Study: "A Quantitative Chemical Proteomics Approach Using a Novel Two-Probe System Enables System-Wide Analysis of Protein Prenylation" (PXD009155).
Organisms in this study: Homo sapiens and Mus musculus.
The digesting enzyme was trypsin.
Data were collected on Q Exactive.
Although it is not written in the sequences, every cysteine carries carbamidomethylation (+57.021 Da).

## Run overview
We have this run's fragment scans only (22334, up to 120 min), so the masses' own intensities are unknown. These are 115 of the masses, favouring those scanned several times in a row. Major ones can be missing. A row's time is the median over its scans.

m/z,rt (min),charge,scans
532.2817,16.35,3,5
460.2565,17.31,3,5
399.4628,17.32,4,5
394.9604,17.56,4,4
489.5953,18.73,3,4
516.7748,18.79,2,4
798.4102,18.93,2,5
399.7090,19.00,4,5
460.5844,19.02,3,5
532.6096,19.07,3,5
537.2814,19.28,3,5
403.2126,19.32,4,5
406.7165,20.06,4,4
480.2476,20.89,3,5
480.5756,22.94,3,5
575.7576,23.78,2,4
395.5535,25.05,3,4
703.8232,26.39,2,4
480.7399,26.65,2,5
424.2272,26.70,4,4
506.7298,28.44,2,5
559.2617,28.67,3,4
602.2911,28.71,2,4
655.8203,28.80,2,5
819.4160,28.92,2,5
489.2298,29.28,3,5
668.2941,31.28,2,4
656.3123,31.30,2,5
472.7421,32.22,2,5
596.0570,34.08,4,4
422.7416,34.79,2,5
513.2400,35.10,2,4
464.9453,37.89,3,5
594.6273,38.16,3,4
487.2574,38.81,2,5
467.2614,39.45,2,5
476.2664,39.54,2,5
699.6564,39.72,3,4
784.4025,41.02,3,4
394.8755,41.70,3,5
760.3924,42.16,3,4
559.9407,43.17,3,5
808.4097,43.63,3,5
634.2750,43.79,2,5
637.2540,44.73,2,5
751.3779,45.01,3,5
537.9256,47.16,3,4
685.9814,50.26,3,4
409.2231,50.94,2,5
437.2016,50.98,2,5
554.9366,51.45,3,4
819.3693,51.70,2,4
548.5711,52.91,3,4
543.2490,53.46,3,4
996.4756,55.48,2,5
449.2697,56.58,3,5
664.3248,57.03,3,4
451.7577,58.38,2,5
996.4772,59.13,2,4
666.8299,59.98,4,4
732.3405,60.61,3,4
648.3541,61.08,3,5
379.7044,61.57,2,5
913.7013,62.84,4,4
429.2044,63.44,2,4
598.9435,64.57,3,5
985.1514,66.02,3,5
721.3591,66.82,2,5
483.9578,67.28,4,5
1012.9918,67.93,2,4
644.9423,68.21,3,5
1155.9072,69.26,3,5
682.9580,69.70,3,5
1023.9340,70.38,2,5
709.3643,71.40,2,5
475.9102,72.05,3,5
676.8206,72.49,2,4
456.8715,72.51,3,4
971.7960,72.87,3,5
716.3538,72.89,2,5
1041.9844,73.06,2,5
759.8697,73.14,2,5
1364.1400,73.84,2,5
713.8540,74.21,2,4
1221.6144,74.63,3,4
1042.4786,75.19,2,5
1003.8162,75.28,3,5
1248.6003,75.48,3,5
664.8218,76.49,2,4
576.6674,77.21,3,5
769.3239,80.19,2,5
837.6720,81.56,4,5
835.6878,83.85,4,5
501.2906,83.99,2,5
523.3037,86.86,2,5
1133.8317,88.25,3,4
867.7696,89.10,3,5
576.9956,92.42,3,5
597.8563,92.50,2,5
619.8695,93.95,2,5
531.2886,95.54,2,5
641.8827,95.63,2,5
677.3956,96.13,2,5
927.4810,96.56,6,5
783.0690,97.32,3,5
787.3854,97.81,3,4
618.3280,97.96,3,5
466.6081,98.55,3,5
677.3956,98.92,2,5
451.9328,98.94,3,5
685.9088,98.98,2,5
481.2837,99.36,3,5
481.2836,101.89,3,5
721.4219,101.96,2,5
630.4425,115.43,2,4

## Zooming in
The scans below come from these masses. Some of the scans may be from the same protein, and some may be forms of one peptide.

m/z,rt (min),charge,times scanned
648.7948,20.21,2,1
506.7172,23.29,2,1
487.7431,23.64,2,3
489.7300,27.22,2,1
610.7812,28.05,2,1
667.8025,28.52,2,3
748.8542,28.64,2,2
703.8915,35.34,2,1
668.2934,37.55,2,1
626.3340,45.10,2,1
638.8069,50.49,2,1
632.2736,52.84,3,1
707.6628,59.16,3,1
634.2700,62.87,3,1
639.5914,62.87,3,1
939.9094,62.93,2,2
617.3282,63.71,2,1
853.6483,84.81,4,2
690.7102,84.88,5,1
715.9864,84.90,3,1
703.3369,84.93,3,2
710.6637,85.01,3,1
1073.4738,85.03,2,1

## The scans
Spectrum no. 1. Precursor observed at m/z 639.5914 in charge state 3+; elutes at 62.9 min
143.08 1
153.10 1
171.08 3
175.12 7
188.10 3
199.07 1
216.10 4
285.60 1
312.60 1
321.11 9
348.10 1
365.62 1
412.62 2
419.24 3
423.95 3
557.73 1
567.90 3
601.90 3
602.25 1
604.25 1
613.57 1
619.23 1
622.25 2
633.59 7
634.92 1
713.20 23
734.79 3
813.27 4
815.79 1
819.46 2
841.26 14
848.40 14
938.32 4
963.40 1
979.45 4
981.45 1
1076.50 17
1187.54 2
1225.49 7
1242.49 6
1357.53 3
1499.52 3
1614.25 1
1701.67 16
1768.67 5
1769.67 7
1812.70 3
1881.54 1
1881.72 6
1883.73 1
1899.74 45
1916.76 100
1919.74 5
Assignments:
ion	m/z
y1	175.12
a2	188.10
b2-NH3	199.07
b2	216.10
y3	419.24
y14 3+	567.90
prec-H2O 3+	633.59
b6	713.20
y12-NH3 2+	734.79
a7	813.27
b7	841.26
y7	848.40
b8	938.32
y8	979.45
y9	1076.50
y10-NH3	1187.54
y11	1357.53
y14	1701.67
prec	1916.76
Proposed sequence: NTSEQDQPMGGWEMIR plus a calcium ion in place of two protons (+37.947 Da), site not determined (prob. 0.90)
Source protein: Lamin-B1 (LMNB1, P20700)

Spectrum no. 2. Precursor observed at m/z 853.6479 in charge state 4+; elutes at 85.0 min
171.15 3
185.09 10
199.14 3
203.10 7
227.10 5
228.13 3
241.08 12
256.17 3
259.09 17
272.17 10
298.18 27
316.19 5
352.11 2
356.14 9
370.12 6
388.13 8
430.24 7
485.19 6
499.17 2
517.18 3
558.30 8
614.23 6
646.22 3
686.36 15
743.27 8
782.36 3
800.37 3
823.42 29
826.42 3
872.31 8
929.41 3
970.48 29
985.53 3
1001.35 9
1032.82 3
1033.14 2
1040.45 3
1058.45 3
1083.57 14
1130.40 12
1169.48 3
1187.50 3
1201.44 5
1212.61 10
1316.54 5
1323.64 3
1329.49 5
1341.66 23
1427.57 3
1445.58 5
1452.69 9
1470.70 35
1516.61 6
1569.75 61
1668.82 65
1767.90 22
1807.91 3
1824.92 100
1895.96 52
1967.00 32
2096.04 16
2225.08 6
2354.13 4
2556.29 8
Assignments:
ion	m/z
internal VV-CO	171.15
b2-H2O	185.09
internal VV	199.14
b2	203.10
internal PE	227.10
internal AGV	228.13
internal EE-H2O	241.08
internal GVV	256.17
internal EE	259.09
y2	272.17
b3-H2O	298.18
b3	316.19
internal PEE	356.14
internal EEE-H2O	370.12
internal EEE	388.13
y4	430.24
internal PEEE	485.19
internal EEEE	517.18
y5	558.30
internal PEEEE	614.23
y6	686.36
internal PEEEEE	743.27
b7-H2O	782.36
b7	800.37
y7	823.42
b8	929.41
y8	970.48
b9-H2O	1040.45
b9	1058.45
y9	1083.57
b10-H2O	1169.48
b10	1187.50
y10	1212.61
b11	1316.54
y11-H2O	1323.64
y11	1341.66
b12-H2O	1427.57
b12	1445.58
y12-H2O	1452.69
y12	1470.70
b13	1516.61
y13	1569.75
y14	1668.82
y15	1767.90
y16-NH3	1807.91
y16	1824.92
y17	1895.96
y18	1967.00
y19	2096.04
y20	2225.08
y21	2354.13
Proposed sequence: TTIPEEEEEEEEAAGVVVEEELFHQQGTPR (prob. 0.99)
Source protein: Lamin-B1 (LMNB1, P20700)

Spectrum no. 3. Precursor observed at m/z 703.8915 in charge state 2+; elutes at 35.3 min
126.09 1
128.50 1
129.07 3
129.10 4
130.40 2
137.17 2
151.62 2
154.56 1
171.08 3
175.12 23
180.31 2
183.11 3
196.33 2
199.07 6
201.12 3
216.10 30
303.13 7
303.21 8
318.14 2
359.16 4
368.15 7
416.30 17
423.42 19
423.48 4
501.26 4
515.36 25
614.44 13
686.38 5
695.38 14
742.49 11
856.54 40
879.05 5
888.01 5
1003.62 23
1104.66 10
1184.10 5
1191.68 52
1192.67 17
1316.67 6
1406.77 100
Assignments:
ion	m/z
y1	175.12
b2-NH3	199.07
b2	216.10
b3	303.13
y2	303.21
y3	416.30
y4	515.36
y5	614.44
prec-NH3 2+	695.38
y6	742.49
y7	856.54
y9	1104.66
y10	1191.68
prec	1406.77
Proposed sequence: TNSTFNQVVLKR (prob. 0.99)
Source protein: Large ribosomal subunit protein eL18 (RPL18, Q07020)

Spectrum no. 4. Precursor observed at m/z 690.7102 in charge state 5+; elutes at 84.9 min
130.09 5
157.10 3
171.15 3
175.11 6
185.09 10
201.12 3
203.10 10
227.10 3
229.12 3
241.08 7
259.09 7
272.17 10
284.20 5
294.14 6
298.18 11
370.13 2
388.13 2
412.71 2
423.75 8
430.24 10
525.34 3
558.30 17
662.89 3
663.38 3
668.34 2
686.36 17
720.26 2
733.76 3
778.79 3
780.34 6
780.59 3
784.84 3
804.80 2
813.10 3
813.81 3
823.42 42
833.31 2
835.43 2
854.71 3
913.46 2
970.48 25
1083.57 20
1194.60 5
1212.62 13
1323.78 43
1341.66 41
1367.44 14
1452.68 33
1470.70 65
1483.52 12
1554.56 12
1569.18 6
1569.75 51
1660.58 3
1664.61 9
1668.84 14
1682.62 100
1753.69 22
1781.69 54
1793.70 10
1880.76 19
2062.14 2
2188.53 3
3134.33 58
Compared with scan 2, the neutral mass is about 37.95 Da heavier. Recurring here: scan 2's y7, y8, y9, y10, y11, y12, y13 and y14. Moved by the same mass: that scan's b12 to 1483.52, b13 to 1554.56.
Assignments:
ion	m/z
internal GV	157.10
a2	175.11
b2-H2O	185.09
internal VE-CO	201.12
b2	203.10
internal VE	229.12
internal EE-H2O	241.08
internal EE	259.09
y2	272.17
b3-H2O	298.18
internal EEE-H2O	370.13
internal EEE	388.13
y4	430.24
y5	558.30
y6-H2O	668.34
y6	686.36
y7	823.42
y8	970.48
y9	1083.57
y10-H2O	1194.60
y10	1212.62
y11	1341.66
y12-H2O	1452.68
y12	1470.70
b12	1483.52
b13	1554.56
y13	1569.75
b15-H2O	1664.61
y14	1668.84
b15	1682.62
a16	1753.69
b16	1781.69
b17	1880.76
y27	3134.33
Proposed sequence: TTIPEEEEEEEEAAGVVVEEELFHQQGTPR with a calcium ion in place of two protons (+37.947 Da) (unlocalised) (prob. 0.90)
Source protein: Lamin-B1 (LMNB1, P20700)

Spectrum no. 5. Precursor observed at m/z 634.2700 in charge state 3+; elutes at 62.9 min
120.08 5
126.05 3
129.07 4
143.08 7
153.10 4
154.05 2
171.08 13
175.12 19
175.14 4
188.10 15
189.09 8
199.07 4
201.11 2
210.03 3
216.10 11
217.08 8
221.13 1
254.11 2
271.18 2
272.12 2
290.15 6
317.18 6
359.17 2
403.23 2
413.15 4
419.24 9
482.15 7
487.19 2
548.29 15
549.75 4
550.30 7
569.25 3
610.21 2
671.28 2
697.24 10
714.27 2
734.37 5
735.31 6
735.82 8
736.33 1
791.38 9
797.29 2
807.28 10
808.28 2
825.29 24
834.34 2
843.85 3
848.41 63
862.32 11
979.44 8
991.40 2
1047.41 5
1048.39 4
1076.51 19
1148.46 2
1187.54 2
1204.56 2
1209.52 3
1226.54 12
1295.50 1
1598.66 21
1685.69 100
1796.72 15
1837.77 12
Compared with scan 1, this peptide measures about 15.96 Da lighter. Recurring here: scan 1's b2, y1, y3, y7, y8 and y9. Moved by the same mass: scan 1's b6 to 697.24, b7 to 825.29, y14 to 1685.69.
Assignments:
ion	m/z
internal TS-H2O	171.08
y1	175.12
a2	188.10
internal TS	189.09
b2-NH3	199.07
b2	216.10
internal SE	217.08
y2-NH3	271.18
y5-NH3 2+	359.17
y3	419.24
internal SEQD(na)	482.15
y4	548.29
y11 2+	671.28
b6	697.24
y5	734.37
y12 2+	735.31
y6	791.38
b7-H2O	807.28
b7-NH3	808.28
b7	825.29
y14-H2O 2+	834.34
y7	848.41
y8	979.44
y9	1076.51
y10-NH3	1187.54
y10	1204.56
y13	1598.66
y14	1685.69
Proposed sequence: NTSEQDQPMGGWEMIR + a sodium ion in place of a proton (+21.982 Da) (site open) (prob. 0.90)
Source protein: Lamin-B1 (LMNB1, P20700)

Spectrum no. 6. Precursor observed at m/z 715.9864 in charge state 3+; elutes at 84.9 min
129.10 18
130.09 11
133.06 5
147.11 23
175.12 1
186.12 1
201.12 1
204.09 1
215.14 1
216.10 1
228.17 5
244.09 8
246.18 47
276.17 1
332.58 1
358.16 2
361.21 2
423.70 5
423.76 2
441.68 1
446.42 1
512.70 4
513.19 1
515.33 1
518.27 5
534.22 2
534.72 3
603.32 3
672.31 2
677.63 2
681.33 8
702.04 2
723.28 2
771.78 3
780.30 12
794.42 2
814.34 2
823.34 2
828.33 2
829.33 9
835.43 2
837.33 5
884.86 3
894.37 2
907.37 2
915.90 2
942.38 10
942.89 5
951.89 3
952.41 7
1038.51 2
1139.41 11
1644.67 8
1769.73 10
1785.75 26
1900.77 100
Assignments:
ion	m/z
y1-H2O	129.10
y1-NH3	130.09
y1	147.11
a2	216.10
y2-H2O	228.17
b2	244.09
y2	246.18
y3	361.21
b9	1139.41
b14	1785.75
b15	1900.77
Proposed sequence: DQMQQQLNDYEQLLDVK plus a calcium ion in place of two protons (+37.947 Da), site not determined (prob. 0.40) or something else (prob. 0.60)
Source protein: Lamin-B1 (LMNB1, P20700), if the peptide is right

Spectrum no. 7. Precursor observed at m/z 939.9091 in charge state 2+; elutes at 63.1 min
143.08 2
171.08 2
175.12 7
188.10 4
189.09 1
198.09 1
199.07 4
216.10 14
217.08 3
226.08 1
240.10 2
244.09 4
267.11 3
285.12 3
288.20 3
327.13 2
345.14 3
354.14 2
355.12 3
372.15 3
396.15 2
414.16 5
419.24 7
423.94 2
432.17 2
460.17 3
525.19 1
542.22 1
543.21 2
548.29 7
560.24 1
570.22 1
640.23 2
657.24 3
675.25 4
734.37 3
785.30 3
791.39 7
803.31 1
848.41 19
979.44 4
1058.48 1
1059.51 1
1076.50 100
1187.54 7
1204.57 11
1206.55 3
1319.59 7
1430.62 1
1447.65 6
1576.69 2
Relative to scan 5, this peptide measures about 21.98 Da lighter. Shared peaks include scan 5's y3, y4, y5, y6, y7, y8, y9 and y10. Moved by the same mass: scan 5's b6 to 675.25, b7 to 803.31, y13 to 1576.69.
Assignments:
ion	m/z
internal TS-H2O	171.08
y1	175.12
a2	188.10
internal TS	189.09
b2-H2O	198.09
b2-NH3	199.07
b2	216.10
internal SE	217.08
internal QD	244.09
b3-H2O	285.12
y2	288.20
internal SEQ-H2O	327.13
internal SEQ	345.14
internal QDQ	372.15
b4-H2O	414.16
y3	419.24
b4	432.17
internal SEQD	460.17
b5-H2O	542.22
b5-NH3	543.21
y4	548.29
b6	675.25
y5	734.37
b7-H2O	785.30
y6	791.39
b7	803.31
y7	848.41
y8	979.44
y9-H2O	1058.48
y9	1076.50
y10-NH3	1187.54
y10	1204.57
y11	1319.59
y12-NH3	1430.62
y12	1447.65
y13	1576.69
Proposed sequence: NTSEQDQPMGGWEMIR (prob. 0.99)
Source protein: Lamin-B1 (LMNB1, P20700)

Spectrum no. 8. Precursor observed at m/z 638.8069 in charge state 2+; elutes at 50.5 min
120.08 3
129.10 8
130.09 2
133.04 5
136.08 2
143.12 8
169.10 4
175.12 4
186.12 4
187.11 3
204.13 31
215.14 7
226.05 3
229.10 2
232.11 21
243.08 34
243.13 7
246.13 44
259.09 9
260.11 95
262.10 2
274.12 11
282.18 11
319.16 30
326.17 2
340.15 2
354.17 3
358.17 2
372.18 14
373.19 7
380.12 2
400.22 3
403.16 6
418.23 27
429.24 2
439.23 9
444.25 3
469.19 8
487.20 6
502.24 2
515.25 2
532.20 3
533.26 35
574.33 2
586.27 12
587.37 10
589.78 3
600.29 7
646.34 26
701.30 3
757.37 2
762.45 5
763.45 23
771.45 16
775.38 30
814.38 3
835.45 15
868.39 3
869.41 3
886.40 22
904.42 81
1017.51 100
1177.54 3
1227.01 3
Assignments:
ion	m/z
y1-H2O	129.10
y1-NH3	130.09
imm. C(cam)	133.04
y2-H2O	186.12
y2-NH3	187.11
y2	204.13
internal IE-CO	215.14
a2	232.11
internal IE	243.13
internal CI-CO	246.13
internal EE	259.09
b2	260.11
internal CI	274.12
y3	319.16
internal IEE-H2O	354.17
internal IEE	372.18
b3	373.19
y4-H2O	400.22
internal CIE	403.16
y4	418.23
internal EEID	487.20
b4	502.24
y5-H2O	515.25
internal CIEE	532.20
y5	533.26
y6	646.34
y7-H2O	757.37
y7	775.38
y8-H2O	886.40
y8	904.42
y9	1017.51
y10	1177.54
Proposed sequence: VCIEEIDVDGK (prob. 0.99)
Source protein: Lamin-B1 (LMNB1, P20700)

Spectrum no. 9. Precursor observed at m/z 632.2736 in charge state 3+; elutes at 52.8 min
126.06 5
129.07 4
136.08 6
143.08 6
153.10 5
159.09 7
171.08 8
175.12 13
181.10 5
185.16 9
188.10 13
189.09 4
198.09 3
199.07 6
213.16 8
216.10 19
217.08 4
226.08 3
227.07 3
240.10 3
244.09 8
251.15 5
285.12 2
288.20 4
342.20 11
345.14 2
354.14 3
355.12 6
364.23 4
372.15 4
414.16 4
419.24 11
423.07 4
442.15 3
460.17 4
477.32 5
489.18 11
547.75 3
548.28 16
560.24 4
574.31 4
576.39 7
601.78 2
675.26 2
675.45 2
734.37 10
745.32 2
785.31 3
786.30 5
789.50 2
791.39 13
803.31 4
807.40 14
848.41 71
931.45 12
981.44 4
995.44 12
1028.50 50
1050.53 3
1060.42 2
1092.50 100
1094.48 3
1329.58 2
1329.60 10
Relative to scan 7, the neutral mass is about 16.00 Da heavier. Shared peaks include scan 7's b7, y1, y2, y3, y4, y5, y6 and y7. Shifted by that mass: scan 7's y8 to 995.44, y9 to 1092.50.
Assignments:
ion	m/z
imm. W	159.09
internal TS-H2O	171.08
y1	175.12
a2	188.10
internal TS	189.09
b2-H2O	198.09
b2-NH3	199.07
b2	216.10
internal SE	217.08
internal QD	244.09
b3-H2O	285.12
y2	288.20
internal SEQ	345.14
internal QDQ	372.15
b4-H2O	414.16
y3	419.24
internal SEQD	460.17
y4	548.28
b5	560.24
y10-H2O 2+	601.78
b6	675.26
y5	734.37
b7-H2O	785.31
b7-NH3	786.30
y6	791.39
b7	803.31
y7	848.41
y8-CH4SO	931.45
y8	995.44
y9-CH4SO	1028.50
y9	1092.50
Proposed sequence: NTSEQDQPM(ox)GGWEMIR (prob. 0.99)
Source protein: Lamin-B1 (LMNB1, P20700)

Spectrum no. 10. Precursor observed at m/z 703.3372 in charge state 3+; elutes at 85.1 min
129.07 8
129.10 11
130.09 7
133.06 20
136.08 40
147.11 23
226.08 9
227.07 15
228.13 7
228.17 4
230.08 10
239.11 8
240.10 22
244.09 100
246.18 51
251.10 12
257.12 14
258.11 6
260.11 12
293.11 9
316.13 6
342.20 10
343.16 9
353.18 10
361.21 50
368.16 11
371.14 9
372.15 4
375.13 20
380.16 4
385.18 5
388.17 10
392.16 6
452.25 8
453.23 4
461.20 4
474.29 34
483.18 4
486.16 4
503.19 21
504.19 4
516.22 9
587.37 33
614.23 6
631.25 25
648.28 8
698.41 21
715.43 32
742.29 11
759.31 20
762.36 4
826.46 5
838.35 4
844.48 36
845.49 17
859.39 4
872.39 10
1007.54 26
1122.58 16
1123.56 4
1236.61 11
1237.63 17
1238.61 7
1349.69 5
Assignments:
ion	m/z
y1-H2O	129.10
y1-NH3	130.09
imm. Y	136.08
y1	147.11
b2-H2O	226.08
b2-NH3	227.07
internal LN	228.13
y2-H2O	228.17
internal ND	230.08
internal EQ-H2O	240.10
b2	244.09
y2	246.18
internal QQ	257.12
internal EQ	258.11
internal QM	260.11
internal YE	293.11
internal LLD	342.20
internal LND	343.16
y3	361.21
b3	375.13
internal QQQ	385.18
internal QMQ	388.17
y4	474.29
b4-NH3	486.16
b4	503.19
internal QMQQ	516.22
y5	587.37
b5-NH3	614.23
b5	631.25
y6-NH3	698.41
y6	715.43
b6-NH3	742.29
b6	759.31
y7-H2O	826.46
y7	844.48
b7	872.39
y8	1007.54
y9	1122.58
y10	1236.61
y11	1349.69
Proposed sequence: DQMQQQLNDYEQLLDVK (prob. 0.99)
Source protein: Lamin-B1 (LMNB1, P20700)

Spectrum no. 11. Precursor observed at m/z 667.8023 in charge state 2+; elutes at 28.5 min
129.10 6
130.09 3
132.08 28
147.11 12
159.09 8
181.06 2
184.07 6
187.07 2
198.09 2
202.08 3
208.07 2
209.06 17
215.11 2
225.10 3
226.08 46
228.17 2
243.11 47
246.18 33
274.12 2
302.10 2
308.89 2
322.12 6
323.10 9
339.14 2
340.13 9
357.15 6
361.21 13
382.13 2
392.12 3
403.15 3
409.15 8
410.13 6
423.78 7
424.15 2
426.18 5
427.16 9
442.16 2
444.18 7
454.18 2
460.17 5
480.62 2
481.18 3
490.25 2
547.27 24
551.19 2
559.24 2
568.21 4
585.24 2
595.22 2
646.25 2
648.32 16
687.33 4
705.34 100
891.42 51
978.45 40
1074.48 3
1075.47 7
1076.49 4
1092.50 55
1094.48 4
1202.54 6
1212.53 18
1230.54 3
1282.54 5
Assignments:
ion	m/z
y1-H2O	129.10
y1-NH3	130.09
y1	147.11
imm. W	159.09
internal NS-H2O	184.07
internal GE	187.07
internal NS	202.08
a2	215.11
b2-H2O	225.10
b2-NH3	226.08
y2-H2O	228.17
b2	243.11
y2	246.18
internal SW	274.12
internal GED	302.10
b3-H2O	339.14
b3-NH3	340.13
b3	357.15
y3	361.21
internal TGED	403.15
b4-H2O	426.18
b4-NH3	427.16
b4	444.18
y4	490.25
y5	547.27
y6	648.32
y7-H2O	687.33
y7	705.34
y8	891.42
y9	978.45
y10-H2O	1074.48
y10-NH3	1075.47
y10	1092.50
y11-H2O	1202.54
Proposed sequence: NQNSWGTGEDVK (prob. 0.99)
Source protein: Lamin-B1 (LMNB1, P20700)

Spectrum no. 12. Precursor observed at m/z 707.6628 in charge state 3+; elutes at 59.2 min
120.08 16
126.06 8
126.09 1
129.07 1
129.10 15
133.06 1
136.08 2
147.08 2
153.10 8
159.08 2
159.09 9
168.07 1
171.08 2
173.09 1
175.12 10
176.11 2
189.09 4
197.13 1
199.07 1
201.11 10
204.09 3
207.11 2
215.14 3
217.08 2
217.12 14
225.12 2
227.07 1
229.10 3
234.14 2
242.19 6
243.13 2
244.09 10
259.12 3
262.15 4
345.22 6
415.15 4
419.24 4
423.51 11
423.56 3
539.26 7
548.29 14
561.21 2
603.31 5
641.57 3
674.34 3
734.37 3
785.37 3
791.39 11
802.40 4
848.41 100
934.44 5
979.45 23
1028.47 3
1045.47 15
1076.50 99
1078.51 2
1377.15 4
Compared with scan 7, the neutral mass is about 242.16 Da heavier. The peaks in common include scan 7's y1, y3, y4, y5, y6, y7, y8 and y9. Shifted by that mass: scan 7's b4 to 674.34 (b6 here), b7 to 1045.47 (b9 here).
Assignments:
ion	m/z
imm. W	159.09
internal TS-H2O	171.08
y1	175.12
internal TS	189.09
internal N(deam)T-H2O	199.07
internal PM-CO	201.11
internal N(deam)T	217.08
internal PM	229.10
b2	242.19
internal QD	244.09
y3	419.24
y4	548.29
b6	674.34
y5	734.37
b7-NH3	785.37
y6	791.39
b7	802.40
y7	848.41
y8	979.45
b9-NH3	1028.47
b9	1045.47
y9	1076.50
Proposed sequence: LKN(deam)TSEQDQPMGGWEMIR (prob. 0.90)
Source protein: Lamin-B1 (LMNB1, P20700)

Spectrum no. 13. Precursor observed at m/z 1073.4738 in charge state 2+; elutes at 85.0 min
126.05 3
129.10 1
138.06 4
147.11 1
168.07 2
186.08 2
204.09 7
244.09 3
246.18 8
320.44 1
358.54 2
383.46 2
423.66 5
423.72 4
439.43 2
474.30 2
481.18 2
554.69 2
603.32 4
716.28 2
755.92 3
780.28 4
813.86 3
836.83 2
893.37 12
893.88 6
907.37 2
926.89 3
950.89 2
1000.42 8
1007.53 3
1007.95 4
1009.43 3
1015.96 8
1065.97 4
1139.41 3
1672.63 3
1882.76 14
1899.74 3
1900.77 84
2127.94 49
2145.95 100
Assignments:
ion	m/z
y1-H2O	129.10
y1	147.11
b2	244.09
y2	246.18
y4	474.30
y8	1007.53
y16 2+	1015.96
b9	1139.41
b15-H2O	1882.76
b15	1900.77
prec	2145.95
Proposed sequence: DQMQQQLNDYEQLLDVK with a calcium ion in place of two protons (+37.947 Da) (unlocalised) (prob. 0.40) or something else (prob. 0.60)
Source protein: Lamin-B1 (LMNB1, P20700), if the peptide is right

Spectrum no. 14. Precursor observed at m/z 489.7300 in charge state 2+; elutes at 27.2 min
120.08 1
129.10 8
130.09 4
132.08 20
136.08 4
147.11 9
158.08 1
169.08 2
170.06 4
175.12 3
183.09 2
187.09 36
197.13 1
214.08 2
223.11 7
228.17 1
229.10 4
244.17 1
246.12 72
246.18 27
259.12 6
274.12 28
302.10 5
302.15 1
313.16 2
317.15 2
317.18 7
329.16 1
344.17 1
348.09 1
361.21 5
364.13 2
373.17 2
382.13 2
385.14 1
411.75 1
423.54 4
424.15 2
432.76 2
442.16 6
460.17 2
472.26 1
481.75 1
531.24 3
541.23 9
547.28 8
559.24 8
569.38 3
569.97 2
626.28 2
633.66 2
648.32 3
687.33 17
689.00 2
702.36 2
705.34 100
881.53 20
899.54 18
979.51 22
Compared with scan 11, this peptide measures about 356.14 Da lighter. Recurring here: scan 11's y1, y2, y3, y5, y6 and y7.
Assignments:
ion	m/z
y1-H2O	129.10
y1-NH3	130.09
y1	147.11
y2-H2O	228.17
a2	246.12
y2	246.18
b2	274.12
internal GED	302.10
y7-H2O 2+	344.17
y3	361.21
y5	547.28
y6	648.32
y7-H2O	687.33
y7	705.34
Proposed sequence: SWGTGEDVK (prob. 0.99)
Source protein: Lamin-B1 (LMNB1, P20700)

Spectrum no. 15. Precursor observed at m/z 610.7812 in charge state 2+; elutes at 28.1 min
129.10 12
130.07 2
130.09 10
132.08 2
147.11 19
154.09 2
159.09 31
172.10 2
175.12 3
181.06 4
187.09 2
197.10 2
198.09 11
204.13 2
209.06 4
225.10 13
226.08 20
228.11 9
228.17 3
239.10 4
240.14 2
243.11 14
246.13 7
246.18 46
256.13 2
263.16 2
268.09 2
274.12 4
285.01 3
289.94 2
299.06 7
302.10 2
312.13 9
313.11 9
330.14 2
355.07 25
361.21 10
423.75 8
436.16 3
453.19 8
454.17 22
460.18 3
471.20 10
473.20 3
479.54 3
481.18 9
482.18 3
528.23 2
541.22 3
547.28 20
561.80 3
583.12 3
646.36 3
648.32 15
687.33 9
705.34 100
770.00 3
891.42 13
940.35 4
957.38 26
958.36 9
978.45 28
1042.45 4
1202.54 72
Against scan 11, this peptide measures about 114.04 Da lighter. Recurring here: that scan's y1, y2, y3, y5, y6, y7, y8 and y9. Shifted by that mass: scan 11's b3 to 243.11 (b2 here), b4 to 330.14 (b3 here).
Assignments:
ion	m/z
y1-H2O	129.10
y1-NH3	130.09
y1	147.11
imm. W	159.09
b2-H2O	225.10
b2-NH3	226.08
y2-H2O	228.17
b2	243.11
internal SW-CO	246.13
y2	246.18
internal SW	274.12
b3-H2O	312.13
b3-NH3	313.11
b3	330.14
y3	361.21
y5	547.28
y6	648.32
y7-H2O	687.33
y7	705.34
y8	891.42
b9-H2O	957.38
b9-NH3	958.36
y9	978.45
Proposed sequence: QNSWGTGEDVK (prob. 0.99)
Source protein: Lamin-B1 (LMNB1, P20700)

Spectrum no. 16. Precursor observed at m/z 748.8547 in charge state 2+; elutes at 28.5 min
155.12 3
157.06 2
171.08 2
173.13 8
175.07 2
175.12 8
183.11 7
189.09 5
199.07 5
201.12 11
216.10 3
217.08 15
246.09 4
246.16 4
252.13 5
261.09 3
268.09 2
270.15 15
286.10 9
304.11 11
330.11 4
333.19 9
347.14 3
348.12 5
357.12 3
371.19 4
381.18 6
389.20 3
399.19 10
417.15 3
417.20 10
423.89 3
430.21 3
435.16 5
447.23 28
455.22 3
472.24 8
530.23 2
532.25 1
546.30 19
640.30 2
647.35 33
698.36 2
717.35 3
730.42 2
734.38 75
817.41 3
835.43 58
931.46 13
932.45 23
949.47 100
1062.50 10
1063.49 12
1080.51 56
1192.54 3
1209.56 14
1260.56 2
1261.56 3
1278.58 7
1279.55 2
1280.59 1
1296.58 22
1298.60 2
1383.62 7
Assignments:
ion	m/z
internal SS-H2O	157.06
internal TS-H2O	171.08
a2	173.13
internal SS	175.07
y1	175.12
b2-H2O	183.11
internal TS	189.09
internal SE-H2O	199.07
b2	201.12
internal NT	216.10
internal SE	217.08
internal MN	246.09
y2	246.16
internal EM	261.09
b3-H2O	270.15
internal SSE-H2O	286.10
internal SSE	304.11
internal SEM-H2O	330.11
y3	333.19
internal MNT	347.14
internal SEM	348.12
a4	389.20
b4-H2O	399.19
b4	417.20
y4-NH3	430.21
internal SSEM	435.16
y4	447.23
b5-H2O	530.23
y10-NH3 2+	532.25
y5	546.30
y6	647.35
y7-NH3	717.35
y7	734.38
y8-H2O	817.41
y8	835.43
y9-H2O	931.46
y9-NH3	932.45
y9	949.47
y10-H2O	1062.50
y10-NH3	1063.49
y10	1080.51
y11-NH3	1192.54
y11	1209.56
y12-H2O	1278.58
y12-NH3	1279.55
y12	1296.58
y13	1383.62
Proposed sequence: LSSEMNTSTVNSAR (prob. 0.99)
Source protein: Lamin-B1 (LMNB1, P20700)

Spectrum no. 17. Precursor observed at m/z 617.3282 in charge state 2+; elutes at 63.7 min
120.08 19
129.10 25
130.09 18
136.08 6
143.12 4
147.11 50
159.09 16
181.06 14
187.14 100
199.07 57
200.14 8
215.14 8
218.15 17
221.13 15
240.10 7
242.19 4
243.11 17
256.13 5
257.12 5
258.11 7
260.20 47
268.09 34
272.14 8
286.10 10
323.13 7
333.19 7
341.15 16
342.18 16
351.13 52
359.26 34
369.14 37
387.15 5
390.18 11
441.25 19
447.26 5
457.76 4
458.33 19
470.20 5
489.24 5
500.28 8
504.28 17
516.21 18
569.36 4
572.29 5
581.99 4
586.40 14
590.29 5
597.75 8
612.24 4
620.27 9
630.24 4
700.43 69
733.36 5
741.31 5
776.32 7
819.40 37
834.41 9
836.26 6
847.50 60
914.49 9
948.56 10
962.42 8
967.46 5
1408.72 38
Assignments:
ion	m/z
y1-H2O	129.10
y1-NH3	130.09
y1	147.11
b2-H2O	181.06
b2	199.07
y2-H2O	242.19
internal NQ	243.11
a3	258.11
y2	260.20
b3-H2O	268.09
b3	286.10
internal NQV	342.18
y3	359.26
b4-H2O	369.14
b4	387.15
internal FNQ	390.18
internal NQVV	441.25
y4	458.33
b5-H2O	516.21
y5-NH3	569.36
y5	586.40
y6	700.43
b7	776.32
y7	847.50
y8	948.56
Proposed sequence: TN(-nh3)STFNQVVLK (prob. 0.75) or something else (prob. 0.25)
Source protein: Large ribosomal subunit protein eL18 (RPL18, Q07020), if the peptide is right

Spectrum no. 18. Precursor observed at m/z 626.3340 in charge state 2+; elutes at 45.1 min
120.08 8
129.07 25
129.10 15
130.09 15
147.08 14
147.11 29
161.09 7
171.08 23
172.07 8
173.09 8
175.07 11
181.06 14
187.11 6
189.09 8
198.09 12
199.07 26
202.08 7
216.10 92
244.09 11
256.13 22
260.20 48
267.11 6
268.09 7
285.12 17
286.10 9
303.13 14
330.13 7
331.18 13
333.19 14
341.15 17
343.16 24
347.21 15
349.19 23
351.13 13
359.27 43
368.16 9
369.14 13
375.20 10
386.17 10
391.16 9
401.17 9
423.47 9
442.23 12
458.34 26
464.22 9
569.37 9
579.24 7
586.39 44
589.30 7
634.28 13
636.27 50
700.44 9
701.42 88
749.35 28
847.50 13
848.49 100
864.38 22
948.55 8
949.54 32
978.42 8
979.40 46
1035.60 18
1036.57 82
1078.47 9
Relative to scan 3, this peptide measures about 155.12 Da lighter. The peaks in common include scan 3's b2 and b3. Shifted by that mass: scan 3's y7 to 701.42 (y6 here), y9 to 949.54 (y8 here), y10 to 1036.57 (y9 here).
Assignments:
ion	m/z
y1-H2O	129.10
y1-NH3	130.09
y1	147.11
internal ST-CO	161.09
internal ST-H2O	171.08
internal ST	189.09
b2-H2O	198.09
b2-NH3	199.07
internal NS	202.08
b2	216.10
internal N(deam)Q	244.09
y2	260.20
b3-H2O	285.12
b3-NH3	286.10
b3	303.13
internal N(deam)QV	343.16
y3	359.27
b4-H2O	386.17
internal FN(deam)Q	391.16
internal N(deam)QVV	442.23
y4	458.34
y5-NH3	569.37
y5	586.39
y6	701.42
y7	848.49
y8	949.54
y9	1036.57
Proposed sequence: TNSTFN(deam)QVVLK (prob. 0.98)
Source protein: Large ribosomal subunit protein eL18 (RPL18, Q07020)

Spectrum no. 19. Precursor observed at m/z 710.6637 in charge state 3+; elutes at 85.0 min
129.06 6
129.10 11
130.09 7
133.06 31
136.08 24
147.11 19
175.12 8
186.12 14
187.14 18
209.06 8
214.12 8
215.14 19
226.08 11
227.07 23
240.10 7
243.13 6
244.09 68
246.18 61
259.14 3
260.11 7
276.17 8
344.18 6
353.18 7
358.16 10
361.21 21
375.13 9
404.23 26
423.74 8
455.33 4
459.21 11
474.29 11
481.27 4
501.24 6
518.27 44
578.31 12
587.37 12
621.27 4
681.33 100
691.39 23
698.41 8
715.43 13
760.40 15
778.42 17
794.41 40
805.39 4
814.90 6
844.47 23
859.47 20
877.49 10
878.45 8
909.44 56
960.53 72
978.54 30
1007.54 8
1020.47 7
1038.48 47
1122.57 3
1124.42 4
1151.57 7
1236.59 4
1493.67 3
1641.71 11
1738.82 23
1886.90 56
Assignments: -
Proposed sequence: none found

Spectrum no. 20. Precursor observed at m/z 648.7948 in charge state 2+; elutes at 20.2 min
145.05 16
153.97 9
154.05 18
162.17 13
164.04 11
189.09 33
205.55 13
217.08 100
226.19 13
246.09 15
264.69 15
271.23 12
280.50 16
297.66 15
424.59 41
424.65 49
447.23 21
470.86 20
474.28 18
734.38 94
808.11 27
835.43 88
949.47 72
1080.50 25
Against scan 16, this peptide measures about 200.12 Da lighter. The peaks in common include scan 16's y4, y7, y8 and y9. Shifted by that mass: scan 16's b4 to 217.08 (b2 here).
Assignments:
ion	m/z
a2	189.09
b2	217.08
internal MN	246.09
y4	447.23
y7	734.38
y8	835.43
y9	949.47
Proposed sequence: SEMNTSTVNSAR (prob. 0.90)
Source protein: Lamin-B1 (LMNB1, P20700)

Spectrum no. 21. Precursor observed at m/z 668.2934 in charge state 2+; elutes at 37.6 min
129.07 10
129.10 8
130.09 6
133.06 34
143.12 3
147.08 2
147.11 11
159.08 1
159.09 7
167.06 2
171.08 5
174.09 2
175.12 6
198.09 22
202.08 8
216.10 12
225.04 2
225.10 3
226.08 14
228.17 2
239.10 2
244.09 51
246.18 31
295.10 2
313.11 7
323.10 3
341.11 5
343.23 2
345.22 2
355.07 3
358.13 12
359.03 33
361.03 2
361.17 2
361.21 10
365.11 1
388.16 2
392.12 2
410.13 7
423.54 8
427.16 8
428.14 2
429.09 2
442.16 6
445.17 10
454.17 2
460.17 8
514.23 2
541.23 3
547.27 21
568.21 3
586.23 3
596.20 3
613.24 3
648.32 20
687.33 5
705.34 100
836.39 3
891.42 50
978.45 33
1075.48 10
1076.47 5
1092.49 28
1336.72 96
Relative to scan 11, this peptide measures about 0.98 Da heavier. Shared peaks include scan 11's y2, y3, y5, y6, y7, y8, y9 and y10. Moved by the same mass: scan 11's b2 to 244.09, b3 to 358.13, b4 to 445.17.
Assignments:
ion	m/z
y1-H2O	129.10
y1-NH3	130.09
y1	147.11
internal GT	159.08
imm. W	159.09
internal NS-CO	174.09
internal NS	202.08
a2	216.10
b2-H2O	226.08
y2-H2O	228.17
b2	244.09
y2	246.18
b3-NH3	341.11
b3	358.13
y3	361.21
internal NSW	388.16
b4-H2O	427.16
b4-NH3	428.14
b4	445.17
y5	547.27
b5-H2O	613.24
y6	648.32
y7-H2O	687.33
y7	705.34
y8	891.42
y9	978.45
y10-NH3	1075.48
y10	1092.49
Proposed sequence: N(deam)QNSWGTGEDVK (prob. 0.90) or NQ(deam)NSWGTGEDVK (prob. 0.10)
These differ only in where the modification sits.
Source protein: Lamin-B1 (LMNB1, P20700)

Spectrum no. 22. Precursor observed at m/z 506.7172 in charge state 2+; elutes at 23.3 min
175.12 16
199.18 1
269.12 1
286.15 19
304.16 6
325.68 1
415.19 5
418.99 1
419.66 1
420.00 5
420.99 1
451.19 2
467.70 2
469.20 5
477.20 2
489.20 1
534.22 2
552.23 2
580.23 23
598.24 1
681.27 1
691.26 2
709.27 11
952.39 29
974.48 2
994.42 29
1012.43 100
Assignments:
ion	m/z
y1	175.12
a2	199.18
y2-H2O	286.15
y2	304.16
y3-H2O	415.19
b4	451.19
a5	552.23
b5	580.23
a6	681.27
b6-H2O	691.26
b6	709.27
prec	1012.43
Proposed sequence: LLEGEEER + a calcium ion in place of two protons (+37.947 Da) (site open) (prob. 0.90)
Source protein: Lamin-B1 (LMNB1, P20700) (or a close relative)

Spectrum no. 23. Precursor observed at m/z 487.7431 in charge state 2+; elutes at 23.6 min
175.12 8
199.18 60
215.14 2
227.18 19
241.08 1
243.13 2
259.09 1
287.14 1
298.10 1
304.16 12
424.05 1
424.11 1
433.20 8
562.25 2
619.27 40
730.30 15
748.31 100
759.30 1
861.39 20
Assignments:
ion	m/z
y1	175.12
a2	199.18
internal LE-CO	215.14
b2	227.18
internal EE-H2O	241.08
internal LE	243.13
internal EE	259.09
y2-NH3	287.14
y2	304.16
y3	433.20
y4	562.25
y5	619.27
y6-H2O	730.30
y6	748.31
y7	861.39
Proposed sequence: LLEGEEER (prob. 0.99)
Source protein: Lamin-B1 (LMNB1, P20700) (or a close relative)

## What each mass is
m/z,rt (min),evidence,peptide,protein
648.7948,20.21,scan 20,SEMNTSTVNSAR,LMNB1
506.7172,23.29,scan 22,LLEGEEER with a calcium ion in place of two protons (+37.947 Da) (unlocalised),LMNB1 (or a close relative)
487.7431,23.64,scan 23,LLEGEEER,LMNB1 (or a close relative)
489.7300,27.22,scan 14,SWGTGEDVK,LMNB1
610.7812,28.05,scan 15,QNSWGTGEDVK,LMNB1
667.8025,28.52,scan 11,NQNSWGTGEDVK,LMNB1
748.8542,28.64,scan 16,LSSEMNTSTVNSAR,LMNB1
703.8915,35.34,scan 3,TNSTFNQVVLKR,RPL18
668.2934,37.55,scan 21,N(deam)QNSWGTGEDVK (site uncertain),LMNB1
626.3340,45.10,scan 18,TNSTFN(deam)QVVLK,RPL18
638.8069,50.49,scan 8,VCIEEIDVDGK,LMNB1
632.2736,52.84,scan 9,NTSEQDQPM(ox)GGWEMIR,LMNB1
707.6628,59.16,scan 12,LKN(deam)TSEQDQPMGGWEMIR,LMNB1
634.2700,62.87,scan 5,"NTSEQDQPMGGWEMIR and a sodium ion in place of a proton (+21.982 Da), position not fixed by the fragments",LMNB1
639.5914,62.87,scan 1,"NTSEQDQPMGGWEMIR, carrying a calcium ion in place of two protons (+37.947 Da) at an undetermined site",LMNB1
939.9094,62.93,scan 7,NTSEQDQPMGGWEMIR,LMNB1
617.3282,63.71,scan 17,TN(-nh3)STFNQVVLK (uncertain),"RPL18, if the peptide is right"
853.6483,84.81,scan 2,TTIPEEEEEEEEAAGVVVEEELFHQQGTPR,LMNB1
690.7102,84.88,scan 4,TTIPEEEEEEEEAAGVVVEEELFHQQGTPR + a calcium ion in place of two protons (+37.947 Da) (site open),LMNB1
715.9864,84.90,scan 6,"DQMQQQLNDYEQLLDVK plus a calcium ion in place of two protons (+37.947 Da), site not determined (only a guess)","LMNB1, if the peptide is right"
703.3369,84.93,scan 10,DQMQQQLNDYEQLLDVK,LMNB1
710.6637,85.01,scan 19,unlabelled,-
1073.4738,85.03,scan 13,DQMQQQLNDYEQLLDVK with a calcium ion in place of two protons (+37.947 Da); the site is not settled (only a guess),"LMNB1, if the peptide is right"

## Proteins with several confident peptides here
- Scans 1, 2, 4, 5, 7, 8, 9, 10, 11, 12, 14, 15, 16, 20, 21, 22 and 23: 11 peptides of Lamin-B1 (LMNB1, P20700). These scans cover residues 277-290, 351-367, 380-387, 442-452, 456-473, 517-528 and 548-577 of its 586 residues. 1 of the peptides could also come from a close relative. Scans 6 and 13 may belong here too.
- Scans 3 and 18: 2 peptides of Large ribosomal subunit protein eL18 (RPL18, Q07020). These scans cover residues 39-50 of its 188 residues. Scan 17 may belong here too.